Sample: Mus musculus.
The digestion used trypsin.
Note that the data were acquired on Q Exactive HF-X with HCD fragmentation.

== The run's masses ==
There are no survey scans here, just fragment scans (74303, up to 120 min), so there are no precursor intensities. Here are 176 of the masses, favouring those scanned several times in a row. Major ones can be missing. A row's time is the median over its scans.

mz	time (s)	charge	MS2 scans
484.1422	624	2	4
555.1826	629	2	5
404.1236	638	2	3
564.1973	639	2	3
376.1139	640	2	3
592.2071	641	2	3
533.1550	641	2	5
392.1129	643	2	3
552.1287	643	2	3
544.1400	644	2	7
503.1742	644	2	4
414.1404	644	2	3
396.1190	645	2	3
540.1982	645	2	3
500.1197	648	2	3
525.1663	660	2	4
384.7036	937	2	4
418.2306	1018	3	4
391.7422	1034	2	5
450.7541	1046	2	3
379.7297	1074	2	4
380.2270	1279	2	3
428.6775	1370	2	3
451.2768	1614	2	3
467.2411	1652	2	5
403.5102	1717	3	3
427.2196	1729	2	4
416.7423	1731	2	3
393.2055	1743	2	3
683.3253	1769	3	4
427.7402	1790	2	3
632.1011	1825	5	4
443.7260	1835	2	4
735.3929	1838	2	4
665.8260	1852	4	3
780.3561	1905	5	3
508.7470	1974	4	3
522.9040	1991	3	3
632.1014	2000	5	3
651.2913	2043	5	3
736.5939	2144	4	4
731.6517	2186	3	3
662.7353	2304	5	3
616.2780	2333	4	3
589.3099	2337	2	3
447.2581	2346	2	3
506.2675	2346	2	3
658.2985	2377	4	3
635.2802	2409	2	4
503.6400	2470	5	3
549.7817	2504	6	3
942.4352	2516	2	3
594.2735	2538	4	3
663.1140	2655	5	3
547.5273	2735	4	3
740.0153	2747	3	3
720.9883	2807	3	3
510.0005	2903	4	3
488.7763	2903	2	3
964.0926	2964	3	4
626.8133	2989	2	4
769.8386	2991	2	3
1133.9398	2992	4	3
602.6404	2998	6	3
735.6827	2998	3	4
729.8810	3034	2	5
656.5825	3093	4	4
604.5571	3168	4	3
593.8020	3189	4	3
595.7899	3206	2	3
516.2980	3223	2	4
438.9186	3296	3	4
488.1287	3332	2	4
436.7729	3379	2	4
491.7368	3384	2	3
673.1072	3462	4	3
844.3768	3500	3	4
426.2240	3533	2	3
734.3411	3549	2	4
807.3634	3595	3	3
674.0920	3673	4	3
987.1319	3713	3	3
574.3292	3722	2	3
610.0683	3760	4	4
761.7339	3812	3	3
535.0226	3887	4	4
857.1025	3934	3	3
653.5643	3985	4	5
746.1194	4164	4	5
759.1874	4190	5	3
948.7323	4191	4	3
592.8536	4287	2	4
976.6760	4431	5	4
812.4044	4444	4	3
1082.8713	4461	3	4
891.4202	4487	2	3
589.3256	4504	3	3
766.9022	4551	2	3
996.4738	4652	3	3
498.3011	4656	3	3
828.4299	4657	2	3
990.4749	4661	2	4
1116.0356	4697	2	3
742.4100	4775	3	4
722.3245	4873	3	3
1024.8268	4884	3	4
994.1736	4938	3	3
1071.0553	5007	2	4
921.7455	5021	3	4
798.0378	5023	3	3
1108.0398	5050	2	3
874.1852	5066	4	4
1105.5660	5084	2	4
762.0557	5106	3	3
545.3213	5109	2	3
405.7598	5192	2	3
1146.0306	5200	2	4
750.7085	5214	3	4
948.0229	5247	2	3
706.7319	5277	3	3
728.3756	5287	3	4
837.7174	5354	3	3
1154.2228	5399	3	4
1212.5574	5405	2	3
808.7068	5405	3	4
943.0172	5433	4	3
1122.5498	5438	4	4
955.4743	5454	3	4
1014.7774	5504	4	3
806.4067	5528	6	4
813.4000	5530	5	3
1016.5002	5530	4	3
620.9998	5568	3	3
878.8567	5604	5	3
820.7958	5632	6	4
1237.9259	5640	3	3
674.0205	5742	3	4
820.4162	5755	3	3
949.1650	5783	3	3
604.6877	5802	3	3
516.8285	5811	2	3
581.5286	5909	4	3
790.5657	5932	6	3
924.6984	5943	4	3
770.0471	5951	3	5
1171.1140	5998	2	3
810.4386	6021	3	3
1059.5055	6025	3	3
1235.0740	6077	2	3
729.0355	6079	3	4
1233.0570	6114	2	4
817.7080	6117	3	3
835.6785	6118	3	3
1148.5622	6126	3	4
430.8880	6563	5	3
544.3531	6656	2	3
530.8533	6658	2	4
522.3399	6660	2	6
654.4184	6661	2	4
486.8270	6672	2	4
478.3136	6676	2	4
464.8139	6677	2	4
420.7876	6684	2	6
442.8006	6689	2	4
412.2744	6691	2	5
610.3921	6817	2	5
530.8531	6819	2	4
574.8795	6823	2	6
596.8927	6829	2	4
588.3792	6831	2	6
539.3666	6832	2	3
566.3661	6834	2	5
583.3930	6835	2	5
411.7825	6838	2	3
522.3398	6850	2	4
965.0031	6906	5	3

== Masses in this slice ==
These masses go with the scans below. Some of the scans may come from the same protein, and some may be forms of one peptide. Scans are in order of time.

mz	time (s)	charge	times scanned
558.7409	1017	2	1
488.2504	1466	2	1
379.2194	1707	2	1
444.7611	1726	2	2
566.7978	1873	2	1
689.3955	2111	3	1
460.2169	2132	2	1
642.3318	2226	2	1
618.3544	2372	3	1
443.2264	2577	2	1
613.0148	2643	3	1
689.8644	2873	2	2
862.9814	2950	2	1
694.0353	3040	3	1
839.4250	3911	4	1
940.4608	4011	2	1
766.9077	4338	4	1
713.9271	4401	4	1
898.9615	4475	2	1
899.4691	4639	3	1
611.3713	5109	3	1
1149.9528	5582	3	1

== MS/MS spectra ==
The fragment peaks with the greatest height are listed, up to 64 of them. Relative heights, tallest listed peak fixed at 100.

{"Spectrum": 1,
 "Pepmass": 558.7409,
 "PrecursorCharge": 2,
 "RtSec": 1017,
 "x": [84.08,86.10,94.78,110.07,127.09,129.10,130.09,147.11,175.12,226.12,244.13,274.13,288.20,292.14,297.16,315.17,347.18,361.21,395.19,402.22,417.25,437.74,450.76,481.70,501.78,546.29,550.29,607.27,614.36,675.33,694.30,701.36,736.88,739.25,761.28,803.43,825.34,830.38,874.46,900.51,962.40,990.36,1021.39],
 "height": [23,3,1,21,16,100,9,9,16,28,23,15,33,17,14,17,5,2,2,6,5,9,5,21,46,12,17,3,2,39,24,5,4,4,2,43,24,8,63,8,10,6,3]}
Best candidate: GPHMSESESR, confident
Peak assignments: 110.07 is immonium H, 127.09 is a2, 175.12 is y1, 274.13 is b3-H2O, 292.14 is b3, 481.70 is y8^2, 607.27 is y5, 694.30 is y6, 825.34 is y7, 962.40 is y8

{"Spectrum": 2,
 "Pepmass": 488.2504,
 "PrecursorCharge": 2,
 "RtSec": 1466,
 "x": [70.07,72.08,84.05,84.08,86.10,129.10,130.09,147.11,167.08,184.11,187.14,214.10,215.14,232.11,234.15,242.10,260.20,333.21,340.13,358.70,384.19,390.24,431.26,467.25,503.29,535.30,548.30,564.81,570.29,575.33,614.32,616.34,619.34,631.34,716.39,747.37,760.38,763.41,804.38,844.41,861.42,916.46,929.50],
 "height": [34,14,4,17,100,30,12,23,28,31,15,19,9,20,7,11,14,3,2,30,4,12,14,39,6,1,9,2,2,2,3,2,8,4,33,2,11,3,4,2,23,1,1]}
Best candidate: QMPAASGVSK, confident
Peak assignments: 70.07 is immonium P, 72.08 is immonium V, 84.05 is immonium Q-NH3, 84.08 is immonium K-NH3, 129.10 is y1-H2O, 130.09 is y1-NH3, 147.11 is y1, 232.11 is a2, 234.15 is y2, 242.10 is b2-H2O, 333.21 is y3, 340.13 is b3-NH3, 358.70 is y8^2, 384.19 is int PAASG, 548.30 is y6, 619.34 is y7, 716.39 is y8

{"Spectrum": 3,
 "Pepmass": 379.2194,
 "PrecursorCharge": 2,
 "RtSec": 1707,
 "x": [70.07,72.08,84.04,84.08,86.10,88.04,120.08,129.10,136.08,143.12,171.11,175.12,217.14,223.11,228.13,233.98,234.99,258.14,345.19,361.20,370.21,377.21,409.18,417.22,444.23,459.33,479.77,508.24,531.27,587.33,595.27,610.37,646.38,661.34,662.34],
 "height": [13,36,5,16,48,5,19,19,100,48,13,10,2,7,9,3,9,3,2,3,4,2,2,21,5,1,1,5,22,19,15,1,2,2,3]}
Best candidate: GLGLGANR, fairly confident
Peak assignments: 86.10 is immonium L/I, 143.12 is a2, 171.11 is b2, 175.12 is y1, 228.13 is b3, 370.21 is precursor-H2O^2, 417.22 is y4, 587.33 is y6

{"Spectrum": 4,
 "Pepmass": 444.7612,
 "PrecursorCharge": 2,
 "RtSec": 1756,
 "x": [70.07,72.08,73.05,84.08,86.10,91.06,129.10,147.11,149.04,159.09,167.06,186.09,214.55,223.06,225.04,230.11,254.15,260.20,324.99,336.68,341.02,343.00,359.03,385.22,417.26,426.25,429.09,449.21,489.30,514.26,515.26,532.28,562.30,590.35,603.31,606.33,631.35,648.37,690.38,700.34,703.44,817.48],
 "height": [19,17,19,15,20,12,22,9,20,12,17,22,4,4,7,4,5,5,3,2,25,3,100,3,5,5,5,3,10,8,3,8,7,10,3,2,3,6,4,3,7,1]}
Best candidate: ANLTTQLK, confident
Peak assignments: 84.08 is immonium K-NH3, 86.10 is immonium L/I, 129.10 is y1-H2O, 147.11 is y1, 186.09 is b2, 260.20 is y2, 489.30 is y4, 590.35 is y5, 703.44 is y6, 817.48 is y7

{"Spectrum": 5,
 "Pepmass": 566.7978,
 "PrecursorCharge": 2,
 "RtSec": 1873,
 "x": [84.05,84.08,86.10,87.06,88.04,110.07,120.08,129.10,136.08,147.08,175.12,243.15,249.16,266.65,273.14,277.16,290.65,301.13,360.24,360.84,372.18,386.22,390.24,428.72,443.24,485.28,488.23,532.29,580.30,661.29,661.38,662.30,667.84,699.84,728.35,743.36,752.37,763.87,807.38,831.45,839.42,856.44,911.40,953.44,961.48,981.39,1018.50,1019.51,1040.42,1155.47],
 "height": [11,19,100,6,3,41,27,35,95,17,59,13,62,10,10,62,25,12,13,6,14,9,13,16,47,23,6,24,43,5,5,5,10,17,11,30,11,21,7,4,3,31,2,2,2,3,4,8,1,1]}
Best candidate: IYLYHGPNR, confident
Peak assignments: 86.10 is immonium L/I, 87.06 is immonium N, 110.07 is immonium H, 136.08 is immonium Y, 175.12 is y1, 249.16 is a2, 273.14 is int YH-CO, 277.16 is b2, 290.65 is y5^2, 301.13 is int YH, 372.18 is y6^2, 386.22 is y3, 390.24 is b3, 428.72 is y7^2, 443.24 is y4, 580.30 is y5, 743.36 is y6, 839.42 is y7-NH3, 856.44 is y7, 1019.51 is y8

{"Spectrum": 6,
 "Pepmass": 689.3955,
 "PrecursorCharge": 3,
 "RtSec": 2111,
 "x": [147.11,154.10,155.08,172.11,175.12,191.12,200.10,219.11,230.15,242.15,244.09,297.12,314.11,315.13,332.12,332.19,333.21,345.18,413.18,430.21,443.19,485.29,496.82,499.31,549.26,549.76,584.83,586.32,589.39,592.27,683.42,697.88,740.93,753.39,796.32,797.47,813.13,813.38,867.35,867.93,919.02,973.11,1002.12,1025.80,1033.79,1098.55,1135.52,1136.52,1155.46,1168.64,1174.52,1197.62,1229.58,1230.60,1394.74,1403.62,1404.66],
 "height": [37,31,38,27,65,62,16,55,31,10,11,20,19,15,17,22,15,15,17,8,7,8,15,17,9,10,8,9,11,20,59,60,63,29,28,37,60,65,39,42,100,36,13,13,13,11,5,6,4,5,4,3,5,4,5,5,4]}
Best candidate: TKDQLDSTGKPLVALPARR, confident
Peak assignments: 175.12 is y1, 230.15 is b2, 345.18 is b3, 496.82 is y9^2, 499.31 is y4, 586.32 is b5, 589.39 is y11^2, 683.42 is y6, 740.93 is y14^2, 797.47 is y15^2, 919.02 is y17^2

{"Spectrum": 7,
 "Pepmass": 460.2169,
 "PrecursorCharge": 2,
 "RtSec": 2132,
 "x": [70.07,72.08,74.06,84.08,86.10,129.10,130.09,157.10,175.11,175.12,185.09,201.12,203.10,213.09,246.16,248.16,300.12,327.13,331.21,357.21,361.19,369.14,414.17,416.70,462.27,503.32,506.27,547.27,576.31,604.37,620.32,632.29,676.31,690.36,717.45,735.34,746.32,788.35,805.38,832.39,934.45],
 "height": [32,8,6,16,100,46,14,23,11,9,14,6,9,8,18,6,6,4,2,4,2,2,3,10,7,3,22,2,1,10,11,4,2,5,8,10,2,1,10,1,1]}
Best candidate: SPDNPFSR, confident
Peak assignments: 70.07 is immonium P, 157.10 is a2, 175.12 is y1, 185.09 is b2, 300.12 is b3, 327.13 is int PDN, 414.17 is b4, 416.70 is y7^2, 506.27 is y4, 620.32 is y5, 735.34 is y6, 832.39 is y7

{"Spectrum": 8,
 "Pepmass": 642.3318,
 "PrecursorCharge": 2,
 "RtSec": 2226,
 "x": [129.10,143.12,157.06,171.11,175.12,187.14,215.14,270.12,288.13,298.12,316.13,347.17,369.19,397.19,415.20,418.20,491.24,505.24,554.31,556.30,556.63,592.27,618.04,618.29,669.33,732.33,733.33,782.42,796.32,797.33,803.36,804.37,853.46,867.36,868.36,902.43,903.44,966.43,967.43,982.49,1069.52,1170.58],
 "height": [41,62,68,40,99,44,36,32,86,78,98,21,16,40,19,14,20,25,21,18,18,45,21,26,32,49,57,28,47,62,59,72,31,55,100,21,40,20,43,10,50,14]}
Best candidate: ITSEAIDELHR, confident
Peak assignments: 175.12 is y1, 187.14 is a2, 215.14 is b2, 554.31 is y4, 669.33 is y5, 782.42 is y6, 853.46 is y7, 982.49 is y8, 1069.52 is y9, 1170.58 is y10

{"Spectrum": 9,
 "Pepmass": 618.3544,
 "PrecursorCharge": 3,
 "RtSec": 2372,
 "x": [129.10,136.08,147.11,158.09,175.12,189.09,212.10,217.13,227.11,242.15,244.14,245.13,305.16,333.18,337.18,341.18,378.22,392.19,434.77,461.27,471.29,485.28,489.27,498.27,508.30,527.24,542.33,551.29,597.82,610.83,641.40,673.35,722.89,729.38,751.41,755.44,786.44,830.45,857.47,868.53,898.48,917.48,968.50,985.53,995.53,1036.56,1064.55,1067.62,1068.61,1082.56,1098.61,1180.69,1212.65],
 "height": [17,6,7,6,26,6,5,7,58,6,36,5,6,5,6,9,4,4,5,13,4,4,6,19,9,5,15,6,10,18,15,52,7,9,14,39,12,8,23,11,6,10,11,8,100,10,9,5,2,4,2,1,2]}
Best candidate: KGTLAAVNIQALPDKGEK, confident
Peak assignments: 129.10 is y1-H2O, 147.11 is y1, 242.15 is int AAV, 333.18 is y3, 337.18 is y6^2, 341.18 is int PDK, 378.22 is b8^2, 434.77 is b9^2, 461.27 is y4, 471.29 is b5, 542.33 is b6, 597.82 is y11-H2O^2, 641.40 is b7, 673.35 is y6, 755.44 is b8, 786.44 is y7, 857.47 is y8, 868.53 is b9, 968.50 is y9-NH3, 985.53 is y9, 1067.62 is b11, 1098.61 is y10, 1180.69 is b12, 1212.65 is y11

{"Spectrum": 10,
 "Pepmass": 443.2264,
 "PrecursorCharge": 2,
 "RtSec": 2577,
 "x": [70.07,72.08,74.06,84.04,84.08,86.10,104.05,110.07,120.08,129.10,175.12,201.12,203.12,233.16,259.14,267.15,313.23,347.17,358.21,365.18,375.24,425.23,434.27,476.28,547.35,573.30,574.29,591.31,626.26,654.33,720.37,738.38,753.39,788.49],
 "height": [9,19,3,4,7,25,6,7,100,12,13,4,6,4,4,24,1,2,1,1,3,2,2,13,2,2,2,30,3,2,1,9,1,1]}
Best candidate: FFDTVTR, confident
Peak assignments: 72.08 is immonium V, 74.06 is immonium T, 120.08 is immonium F, 175.12 is y1, 201.12 is int TV, 259.14 is y2-NH3, 267.15 is a2, 358.21 is y3-NH3, 375.24 is y3, 476.28 is y4, 573.30 is y5-H2O, 591.31 is y5, 720.37 is y6-H2O, 738.38 is y6

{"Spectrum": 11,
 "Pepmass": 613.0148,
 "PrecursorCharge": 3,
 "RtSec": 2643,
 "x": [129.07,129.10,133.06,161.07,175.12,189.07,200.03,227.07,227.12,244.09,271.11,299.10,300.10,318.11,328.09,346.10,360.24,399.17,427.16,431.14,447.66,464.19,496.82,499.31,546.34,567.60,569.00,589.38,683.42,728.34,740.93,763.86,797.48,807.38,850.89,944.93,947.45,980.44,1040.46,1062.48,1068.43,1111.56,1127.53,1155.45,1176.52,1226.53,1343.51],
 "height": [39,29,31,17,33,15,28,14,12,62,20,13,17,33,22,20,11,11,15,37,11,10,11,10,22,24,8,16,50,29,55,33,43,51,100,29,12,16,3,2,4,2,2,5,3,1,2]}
Against scan 6, the neutral mass is about 229.14 Da lighter. Recurring here: scan 6's y1, y4, y9^2, y11^2, y14^2 and y15^2.
Best candidate: DQLDSTGKPLVALPARR, fairly confident
Peak assignments: 175.12 is y1, 227.07 is b2-NH3, 244.09 is b2, 496.82 is y9^2, 499.31 is y4, 589.38 is y11^2, 740.93 is y14^2, 797.48 is y15^2

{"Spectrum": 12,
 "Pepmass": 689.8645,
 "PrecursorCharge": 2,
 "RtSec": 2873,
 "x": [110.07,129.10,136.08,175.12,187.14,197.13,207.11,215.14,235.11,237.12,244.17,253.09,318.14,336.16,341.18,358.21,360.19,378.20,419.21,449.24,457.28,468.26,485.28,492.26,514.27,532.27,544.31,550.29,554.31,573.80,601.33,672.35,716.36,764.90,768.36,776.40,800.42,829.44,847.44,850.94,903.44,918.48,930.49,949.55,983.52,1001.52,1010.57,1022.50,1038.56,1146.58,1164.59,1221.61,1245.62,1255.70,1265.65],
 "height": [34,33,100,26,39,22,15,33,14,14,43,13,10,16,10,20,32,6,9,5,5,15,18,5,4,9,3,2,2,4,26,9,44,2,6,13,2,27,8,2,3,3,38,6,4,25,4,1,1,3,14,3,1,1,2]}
Best candidate: LTYATIDGSVNPK, confident
Peak assignments: 129.10 is y1-H2O, 136.08 is immonium Y, 187.14 is a2, 197.13 is b2-H2O, 207.11 is int YA-CO, 215.14 is b2, 235.11 is int YA, 244.17 is y2, 318.14 is int TYA-H2O, 336.16 is int TYA, 341.18 is y3-NH3, 358.21 is y3, 360.19 is b3-H2O, 378.20 is b3, 449.24 is b4, 457.28 is y4, 492.26 is y10-H2O^2, 532.27 is b5-H2O, 544.31 is y5, 550.29 is b5, 573.80 is y11-H2O^2, 601.33 is y6, 716.36 is y7, 829.44 is y8, 930.49 is y9, 983.52 is y10-H2O, 1001.52 is y10, 1146.58 is y11-H2O, 1164.59 is y11

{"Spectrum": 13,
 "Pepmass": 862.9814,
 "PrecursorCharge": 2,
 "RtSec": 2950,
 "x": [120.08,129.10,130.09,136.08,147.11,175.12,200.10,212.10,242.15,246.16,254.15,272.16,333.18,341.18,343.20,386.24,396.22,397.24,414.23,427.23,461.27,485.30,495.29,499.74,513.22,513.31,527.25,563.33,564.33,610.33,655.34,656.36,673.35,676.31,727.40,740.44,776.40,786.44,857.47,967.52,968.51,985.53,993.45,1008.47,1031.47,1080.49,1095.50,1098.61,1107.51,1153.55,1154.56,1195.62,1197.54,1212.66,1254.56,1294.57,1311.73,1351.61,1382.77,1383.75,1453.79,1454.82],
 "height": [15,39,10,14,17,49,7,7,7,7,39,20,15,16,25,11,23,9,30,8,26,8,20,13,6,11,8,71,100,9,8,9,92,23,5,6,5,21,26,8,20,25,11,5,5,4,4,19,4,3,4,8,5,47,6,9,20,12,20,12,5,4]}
Compared with scan 9, the neutral mass is about 128.09 Da lighter. Recurring here: scan 9's y3, y4, y6, y7, y8, y9, y10 and y11. Shifted by that mass: that scan's b5 to 343.20 (b4 here), b6 to 414.23 (b5 here), b7 to 513.31 (b6 here), b9 to 740.44 (b8 here).
Best candidate: GTLAAVNIQALPDKGEK, confident
Peak assignments: 129.10 is y1-H2O, 130.09 is y1-NH3, 147.11 is y1, 200.10 is int QA, 242.15 is int IQ, 254.15 is b3-H2O, 272.16 is b3, 333.18 is y3, 341.18 is int PDK, 343.20 is b4, 386.24 is a5, 396.22 is b5-H2O, 414.23 is b5, 427.23 is int NIQA, 461.27 is y4, 495.29 is b6-H2O, 513.31 is b6, 610.33 is b7-NH3, 655.34 is y6-H2O, 656.36 is y12^2, 673.35 is y6, 727.40 is y14^2, 740.44 is b8, 786.44 is y7, 857.47 is y8, 967.52 is y9-H2O, 968.51 is y9-NH3, 985.53 is y9, 1098.61 is y10, 1195.62 is y11-NH3, 1212.66 is y11, 1311.73 is y12, 1382.77 is y13, 1453.79 is y14

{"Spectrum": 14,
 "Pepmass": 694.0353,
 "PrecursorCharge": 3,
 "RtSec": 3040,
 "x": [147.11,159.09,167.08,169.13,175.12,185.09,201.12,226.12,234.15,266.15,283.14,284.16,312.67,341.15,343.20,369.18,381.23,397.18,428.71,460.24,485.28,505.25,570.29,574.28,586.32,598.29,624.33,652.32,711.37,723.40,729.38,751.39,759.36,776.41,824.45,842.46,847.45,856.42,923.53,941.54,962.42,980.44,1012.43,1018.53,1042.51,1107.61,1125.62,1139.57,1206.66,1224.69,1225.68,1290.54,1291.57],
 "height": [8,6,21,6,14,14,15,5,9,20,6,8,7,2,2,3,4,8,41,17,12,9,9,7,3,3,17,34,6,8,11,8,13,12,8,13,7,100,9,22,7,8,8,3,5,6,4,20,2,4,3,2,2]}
Best candidate: EKETQLLVPSVPGQNPESK, confident
Peak assignments: 147.11 is y1, 185.09 is b3-H2O^2, 234.15 is y2, 266.15 is int VPS-H2O, 283.14 is int PGQ, 284.16 is int VPS, 341.15 is int NPE, 343.20 is int TQL, 397.18 is int PGQN, 428.71 is y8^2, 460.24 is y4, 570.29 is y11^2, 574.28 is y5, 598.29 is b5-H2O, 711.37 is b6-H2O, 729.38 is b6, 759.36 is y7, 824.45 is b7-H2O, 842.46 is b7, 856.42 is y8, 923.53 is b8-H2O, 941.54 is b8, 1042.51 is y10, 1107.61 is b10-H2O, 1125.62 is b10, 1139.57 is y11, 1224.69 is b11

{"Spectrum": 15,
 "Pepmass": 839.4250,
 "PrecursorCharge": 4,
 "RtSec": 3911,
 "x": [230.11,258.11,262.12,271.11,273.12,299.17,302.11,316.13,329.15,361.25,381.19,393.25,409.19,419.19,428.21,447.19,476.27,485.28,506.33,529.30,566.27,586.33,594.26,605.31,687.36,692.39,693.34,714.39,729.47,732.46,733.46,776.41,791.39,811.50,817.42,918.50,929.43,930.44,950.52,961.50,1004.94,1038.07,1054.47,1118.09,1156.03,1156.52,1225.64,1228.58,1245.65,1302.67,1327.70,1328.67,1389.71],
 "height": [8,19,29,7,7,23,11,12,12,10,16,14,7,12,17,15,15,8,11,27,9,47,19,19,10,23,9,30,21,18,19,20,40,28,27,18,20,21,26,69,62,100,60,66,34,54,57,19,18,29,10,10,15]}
Best candidate: VAQEFGSSVSQGCPAADSQRPSTVHVLSQLLR, tentative
Peak assignments: 258.11 is int AAD, 273.12 is int SQG, 299.17 is b3, 329.15 is int AQE, 428.21 is b4, 692.39 is y19^3, 729.47 is y6, 811.50 is y7-NH3, 817.42 is y23^3, 918.50 is y16^2, 1038.07 is y19^2, 1118.09 is y21^2, 1225.64 is y23^2

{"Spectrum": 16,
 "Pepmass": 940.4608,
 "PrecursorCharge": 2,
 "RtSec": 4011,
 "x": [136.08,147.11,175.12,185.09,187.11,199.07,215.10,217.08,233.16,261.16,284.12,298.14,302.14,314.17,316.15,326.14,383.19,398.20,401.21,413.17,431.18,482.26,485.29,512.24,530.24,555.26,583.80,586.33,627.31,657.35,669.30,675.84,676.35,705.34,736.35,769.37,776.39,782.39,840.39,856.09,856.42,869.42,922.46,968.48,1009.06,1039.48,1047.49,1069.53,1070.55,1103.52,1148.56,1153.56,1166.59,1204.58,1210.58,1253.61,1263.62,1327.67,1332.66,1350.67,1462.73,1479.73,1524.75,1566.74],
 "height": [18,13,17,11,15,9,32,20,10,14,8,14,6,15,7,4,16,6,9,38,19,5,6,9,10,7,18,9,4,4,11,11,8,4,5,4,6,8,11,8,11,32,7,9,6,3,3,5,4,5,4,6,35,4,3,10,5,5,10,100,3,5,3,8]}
Best candidate: VDVSEPSPTVSLNGTCFK, confident
Peak assignments: 147.11 is y1, 185.09 is int PS, 187.11 is a2, 199.07 is int SE-H2O, 215.10 is b2, 217.08 is int SE, 284.12 is int DVS-H2O, 298.14 is int VSE-H2O, 302.14 is int DVS, 314.17 is b3, 316.15 is int VSE, 383.19 is b4-H2O, 401.21 is b4, 431.18 is int DVSE, 482.26 is int PSPTV, 512.24 is b5-H2O, 530.24 is b5, 555.26 is y5, 583.80 is y11^2, 627.31 is b6, 669.30 is y6, 675.84 is y13^2, 782.39 is y7, 869.42 is y8, 968.48 is y9, 1069.53 is y10, 1148.56 is y11-H2O, 1166.59 is y11, 1253.61 is y12, 1332.66 is y13-H2O, 1350.67 is y13, 1479.73 is y14, 1566.74 is y15

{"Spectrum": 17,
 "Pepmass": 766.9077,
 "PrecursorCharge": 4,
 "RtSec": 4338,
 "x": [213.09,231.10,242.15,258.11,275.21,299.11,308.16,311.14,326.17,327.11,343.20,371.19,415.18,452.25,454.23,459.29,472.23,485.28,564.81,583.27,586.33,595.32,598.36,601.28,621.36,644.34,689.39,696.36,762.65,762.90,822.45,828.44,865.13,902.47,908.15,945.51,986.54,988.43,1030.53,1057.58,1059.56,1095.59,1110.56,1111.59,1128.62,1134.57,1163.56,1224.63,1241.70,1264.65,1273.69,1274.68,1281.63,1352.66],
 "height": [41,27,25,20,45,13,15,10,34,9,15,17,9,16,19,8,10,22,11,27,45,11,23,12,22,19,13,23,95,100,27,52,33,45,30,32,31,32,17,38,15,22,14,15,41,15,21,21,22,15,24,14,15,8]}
Best candidate: no reliable match

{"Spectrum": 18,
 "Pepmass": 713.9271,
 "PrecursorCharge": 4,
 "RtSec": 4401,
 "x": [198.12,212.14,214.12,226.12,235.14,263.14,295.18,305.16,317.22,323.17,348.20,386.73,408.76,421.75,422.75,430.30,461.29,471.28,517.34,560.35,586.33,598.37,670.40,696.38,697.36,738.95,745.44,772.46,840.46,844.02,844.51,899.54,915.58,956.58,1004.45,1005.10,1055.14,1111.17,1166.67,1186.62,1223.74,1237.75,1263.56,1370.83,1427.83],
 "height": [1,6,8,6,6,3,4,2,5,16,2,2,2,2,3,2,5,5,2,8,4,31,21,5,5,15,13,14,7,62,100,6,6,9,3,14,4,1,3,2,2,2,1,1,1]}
Best candidate: AAAAPLHLVPPQPLPRPLIQPASSLGLK, fairly confident
Peak assignments: 198.12 is int PQ-CO, 214.12 is b3, 226.12 is int PQ, 317.22 is y3, 323.17 is int PPQ, 348.20 is int PLH, 386.73 is y8^2, 422.75 is b9^2, 430.30 is y4, 461.29 is int PLHL, 471.28 is b10^2, 517.34 is y5, 560.35 is int PLHLV, 670.40 is y19^3, 738.95 is y14^2, 745.44 is b8, 772.46 is y8, 844.02 is y16^2, 844.51 is b9, 899.54 is y17-NH3^2, 956.58 is y18^2, 1005.10 is y19^2, 1111.17 is y21^2, 1166.67 is b12, 1223.74 is y12

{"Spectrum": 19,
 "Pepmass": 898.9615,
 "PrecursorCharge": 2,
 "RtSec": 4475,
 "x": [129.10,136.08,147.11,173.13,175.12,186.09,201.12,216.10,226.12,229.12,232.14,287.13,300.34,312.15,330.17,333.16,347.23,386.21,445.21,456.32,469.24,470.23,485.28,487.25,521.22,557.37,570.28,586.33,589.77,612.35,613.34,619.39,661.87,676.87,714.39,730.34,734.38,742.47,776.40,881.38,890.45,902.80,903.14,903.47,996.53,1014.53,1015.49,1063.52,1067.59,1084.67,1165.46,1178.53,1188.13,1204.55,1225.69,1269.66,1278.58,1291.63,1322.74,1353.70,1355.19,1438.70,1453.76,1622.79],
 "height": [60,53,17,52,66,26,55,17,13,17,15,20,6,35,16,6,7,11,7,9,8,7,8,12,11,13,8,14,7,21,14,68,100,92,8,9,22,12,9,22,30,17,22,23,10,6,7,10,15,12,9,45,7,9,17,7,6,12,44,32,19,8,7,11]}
Best candidate: LSEDERAVYDIFLAR, confident
Peak assignments: 136.08 is immonium Y, 173.13 is a2, 175.12 is y1, 201.12 is b2, 229.12 is int DI, 312.15 is b3-H2O, 330.17 is b3, 589.77 is b10^2, 612.35 is y10^2, 619.39 is y5, 676.87 is y11^2, 730.34 is b6, 734.38 is y12^2, 776.40 is b13^2, 890.45 is precursor-NH3^2, 996.53 is y8, 1063.52 is b9, 1067.59 is y9, 1178.53 is b10, 1291.63 is b11, 1438.70 is b12, 1622.79 is b14

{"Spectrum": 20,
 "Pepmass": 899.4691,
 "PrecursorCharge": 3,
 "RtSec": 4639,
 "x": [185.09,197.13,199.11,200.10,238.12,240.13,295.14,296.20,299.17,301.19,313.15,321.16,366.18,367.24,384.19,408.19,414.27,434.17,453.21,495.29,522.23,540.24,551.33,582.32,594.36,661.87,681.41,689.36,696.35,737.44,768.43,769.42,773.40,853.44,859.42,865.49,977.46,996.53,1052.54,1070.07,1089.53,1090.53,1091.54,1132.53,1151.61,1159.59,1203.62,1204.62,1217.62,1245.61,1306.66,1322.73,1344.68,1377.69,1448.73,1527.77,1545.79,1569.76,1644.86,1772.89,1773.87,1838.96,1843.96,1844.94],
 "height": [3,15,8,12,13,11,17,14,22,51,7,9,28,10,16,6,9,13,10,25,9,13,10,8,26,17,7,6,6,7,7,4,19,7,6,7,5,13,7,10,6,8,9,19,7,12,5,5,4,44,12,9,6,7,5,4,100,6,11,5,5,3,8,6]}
Best candidate: GGPTASSPVVAQVPAAFYMQSVHLPGK, confident
Peak assignments: 185.09 is int SP, 197.13 is int PV, 199.11 is int PT, 200.10 is int AQ, 240.13 is int PAA, 295.14 is b4-H2O, 296.20 is int PVV, 299.17 is int VAQ, 301.19 is y3, 313.15 is b4, 366.18 is b5-H2O, 367.24 is int PVVA, 384.19 is b5, 414.27 is y4, 453.21 is b6-H2O, 495.29 is int PVVAQ, 540.24 is b7-H2O, 551.33 is y5, 594.36 is int PVVAQV, 689.36 is y12^2, 737.44 is y7, 773.40 is y14^2, 853.44 is b10, 865.49 is y8, 996.53 is y9, 1052.54 is b12, 1070.07 is y20^2, 1151.61 is b13, 1159.59 is y10, 1306.66 is y11, 1377.69 is y12, 1448.73 is y13, 1527.77 is y14-H2O, 1545.79 is y14, 1644.86 is y15, 1772.89 is y16, 1843.96 is y17

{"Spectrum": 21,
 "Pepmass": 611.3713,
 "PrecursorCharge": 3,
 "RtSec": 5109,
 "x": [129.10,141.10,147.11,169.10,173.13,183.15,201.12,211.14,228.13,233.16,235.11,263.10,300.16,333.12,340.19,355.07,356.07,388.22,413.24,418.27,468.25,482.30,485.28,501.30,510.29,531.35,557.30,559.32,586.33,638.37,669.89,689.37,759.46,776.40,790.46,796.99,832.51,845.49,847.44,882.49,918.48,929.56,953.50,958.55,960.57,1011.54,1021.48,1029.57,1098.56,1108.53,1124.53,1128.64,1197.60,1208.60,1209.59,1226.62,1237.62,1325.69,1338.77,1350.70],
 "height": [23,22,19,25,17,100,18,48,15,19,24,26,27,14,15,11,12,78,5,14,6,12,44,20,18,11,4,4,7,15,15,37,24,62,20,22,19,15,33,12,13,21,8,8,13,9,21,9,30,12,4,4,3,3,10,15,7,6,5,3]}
Best candidate: APAPRPSLLGLDLLASLK, confident
Peak assignments: 129.10 is y1-H2O, 141.10 is a2, 147.11 is y1, 169.10 is b2, 201.12 is y4-NH3^2, 413.24 is int DLLA, 418.27 is y4, 531.35 is y5, 586.33 is b12-NH3^2, 759.46 is y7, 790.46 is b8, 796.99 is y15^2, 832.51 is y16^2, 929.56 is y9, 960.57 is b10

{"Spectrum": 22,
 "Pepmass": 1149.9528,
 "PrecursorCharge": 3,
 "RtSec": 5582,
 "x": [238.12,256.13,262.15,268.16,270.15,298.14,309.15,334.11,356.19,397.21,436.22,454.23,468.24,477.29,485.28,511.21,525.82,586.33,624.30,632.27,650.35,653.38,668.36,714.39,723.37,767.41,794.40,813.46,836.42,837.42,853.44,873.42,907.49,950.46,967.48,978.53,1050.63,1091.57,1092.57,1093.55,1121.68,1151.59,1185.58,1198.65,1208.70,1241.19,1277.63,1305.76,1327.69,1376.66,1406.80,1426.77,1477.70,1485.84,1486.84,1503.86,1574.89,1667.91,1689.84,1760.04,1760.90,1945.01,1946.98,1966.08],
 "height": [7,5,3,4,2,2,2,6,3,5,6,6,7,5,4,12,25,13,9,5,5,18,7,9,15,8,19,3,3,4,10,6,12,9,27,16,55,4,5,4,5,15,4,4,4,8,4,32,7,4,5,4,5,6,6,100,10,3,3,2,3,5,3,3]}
Best candidate: AEPVASLNANPPNSDLVALAPTPSAPPPTLALVSR, confident
Peak assignments: 238.12 is int PSA-H2O, 256.13 is int PSA, 262.15 is y2, 268.16 is int PVA, 270.15 is a3, 298.14 is b3, 309.15 is int NPP, 397.21 is b4, 454.23 is int PTPSA, 468.24 is b5, 477.29 is y9^2, 511.21 is int PPNSD, 525.82 is y10^2, 624.30 is int PPNSDL, 650.35 is b7-H2O, 653.38 is y13^2, 668.36 is b7, 836.42 is b9-NH3, 853.44 is b9, 950.46 is b10-NH3, 967.48 is b10, 1050.63 is y10, 1121.68 is y11, 1208.70 is y12, 1241.19 is y25^2, 1305.76 is y13, 1406.80 is y14, 1477.70 is b15, 1485.84 is y15-H2O, 1486.84 is y15-NH3, 1503.86 is y15, 1574.89 is y16, 1689.84 is b17, 1760.90 is b18, 1945.01 is b20

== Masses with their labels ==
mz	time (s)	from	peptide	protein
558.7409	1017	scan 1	GPHMSESESR	Ttf2
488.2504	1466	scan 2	QMPAASGVSK	Ttf2
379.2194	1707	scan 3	GLGLGANR	Gpkow
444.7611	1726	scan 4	ANLTTQLK	Ttf2
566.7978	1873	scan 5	IYLYHGPNR	Ttf2
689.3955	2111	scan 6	TKDQLDSTGKPLVALPARR	Ttf2
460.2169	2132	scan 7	SPDNPFSR	Ttf2
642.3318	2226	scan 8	ITSEAIDELHR	Ttf2
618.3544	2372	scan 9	KGTLAAVNIQALPDKGEK	Ttf2
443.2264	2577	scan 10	FFDTVTR	Nrde2
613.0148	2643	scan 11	DQLDSTGKPLVALPARR	Ttf2
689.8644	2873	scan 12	LTYATIDGSVNPK	Ttf2
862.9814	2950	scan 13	GTLAAVNIQALPDKGEK	Ttf2
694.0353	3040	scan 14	EKETQLLVPSVPGQNPESK	Ttf2
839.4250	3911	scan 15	VAQEFGSSVSQGCPAADSQRPSTVHVLSQLLR (uncertain)	Ttf2, if the peptide is right
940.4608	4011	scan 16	VDVSEPSPTVSLNGTCFK	Ttf2
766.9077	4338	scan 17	unknown	-
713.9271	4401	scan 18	AAAAPLHLVPPQPLPRPLIQPASSLGLK	Ttf2
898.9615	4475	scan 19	LSEDERAVYDIFLAR	Ttf2
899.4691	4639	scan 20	GGPTASSPVVAQVPAAFYMQSVHLPGK	Phc1
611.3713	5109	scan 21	APAPRPSLLGLDLLASLK	Dhx38
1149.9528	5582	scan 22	AEPVASLNANPPNSDLVALAPTPSAPPPTLALVSR	Phc1

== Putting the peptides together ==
- Scans 1, 2, 4, 5, 6, 7, 8, 9, 11, 12, 13, 14, 16, 18 and 19: 15 peptides of Transcription termination factor 2 (Ttf2, Q5NC05). These scans cover residues 229-238, 249-267, 370-379, 391-398, 401-418, 458-485, 514-524, 647-655, 797-815, 823-837, 859-866, 939-956 and 1010-1022 of its 1138 residues. Scan 15 may belong here too.
- Scans 20 and 22: 2 peptides of Polyhomeotic-like protein 1 (Phc1, Q64028). These scans cover residues 613-639 and 689-723 of its 1010 residues.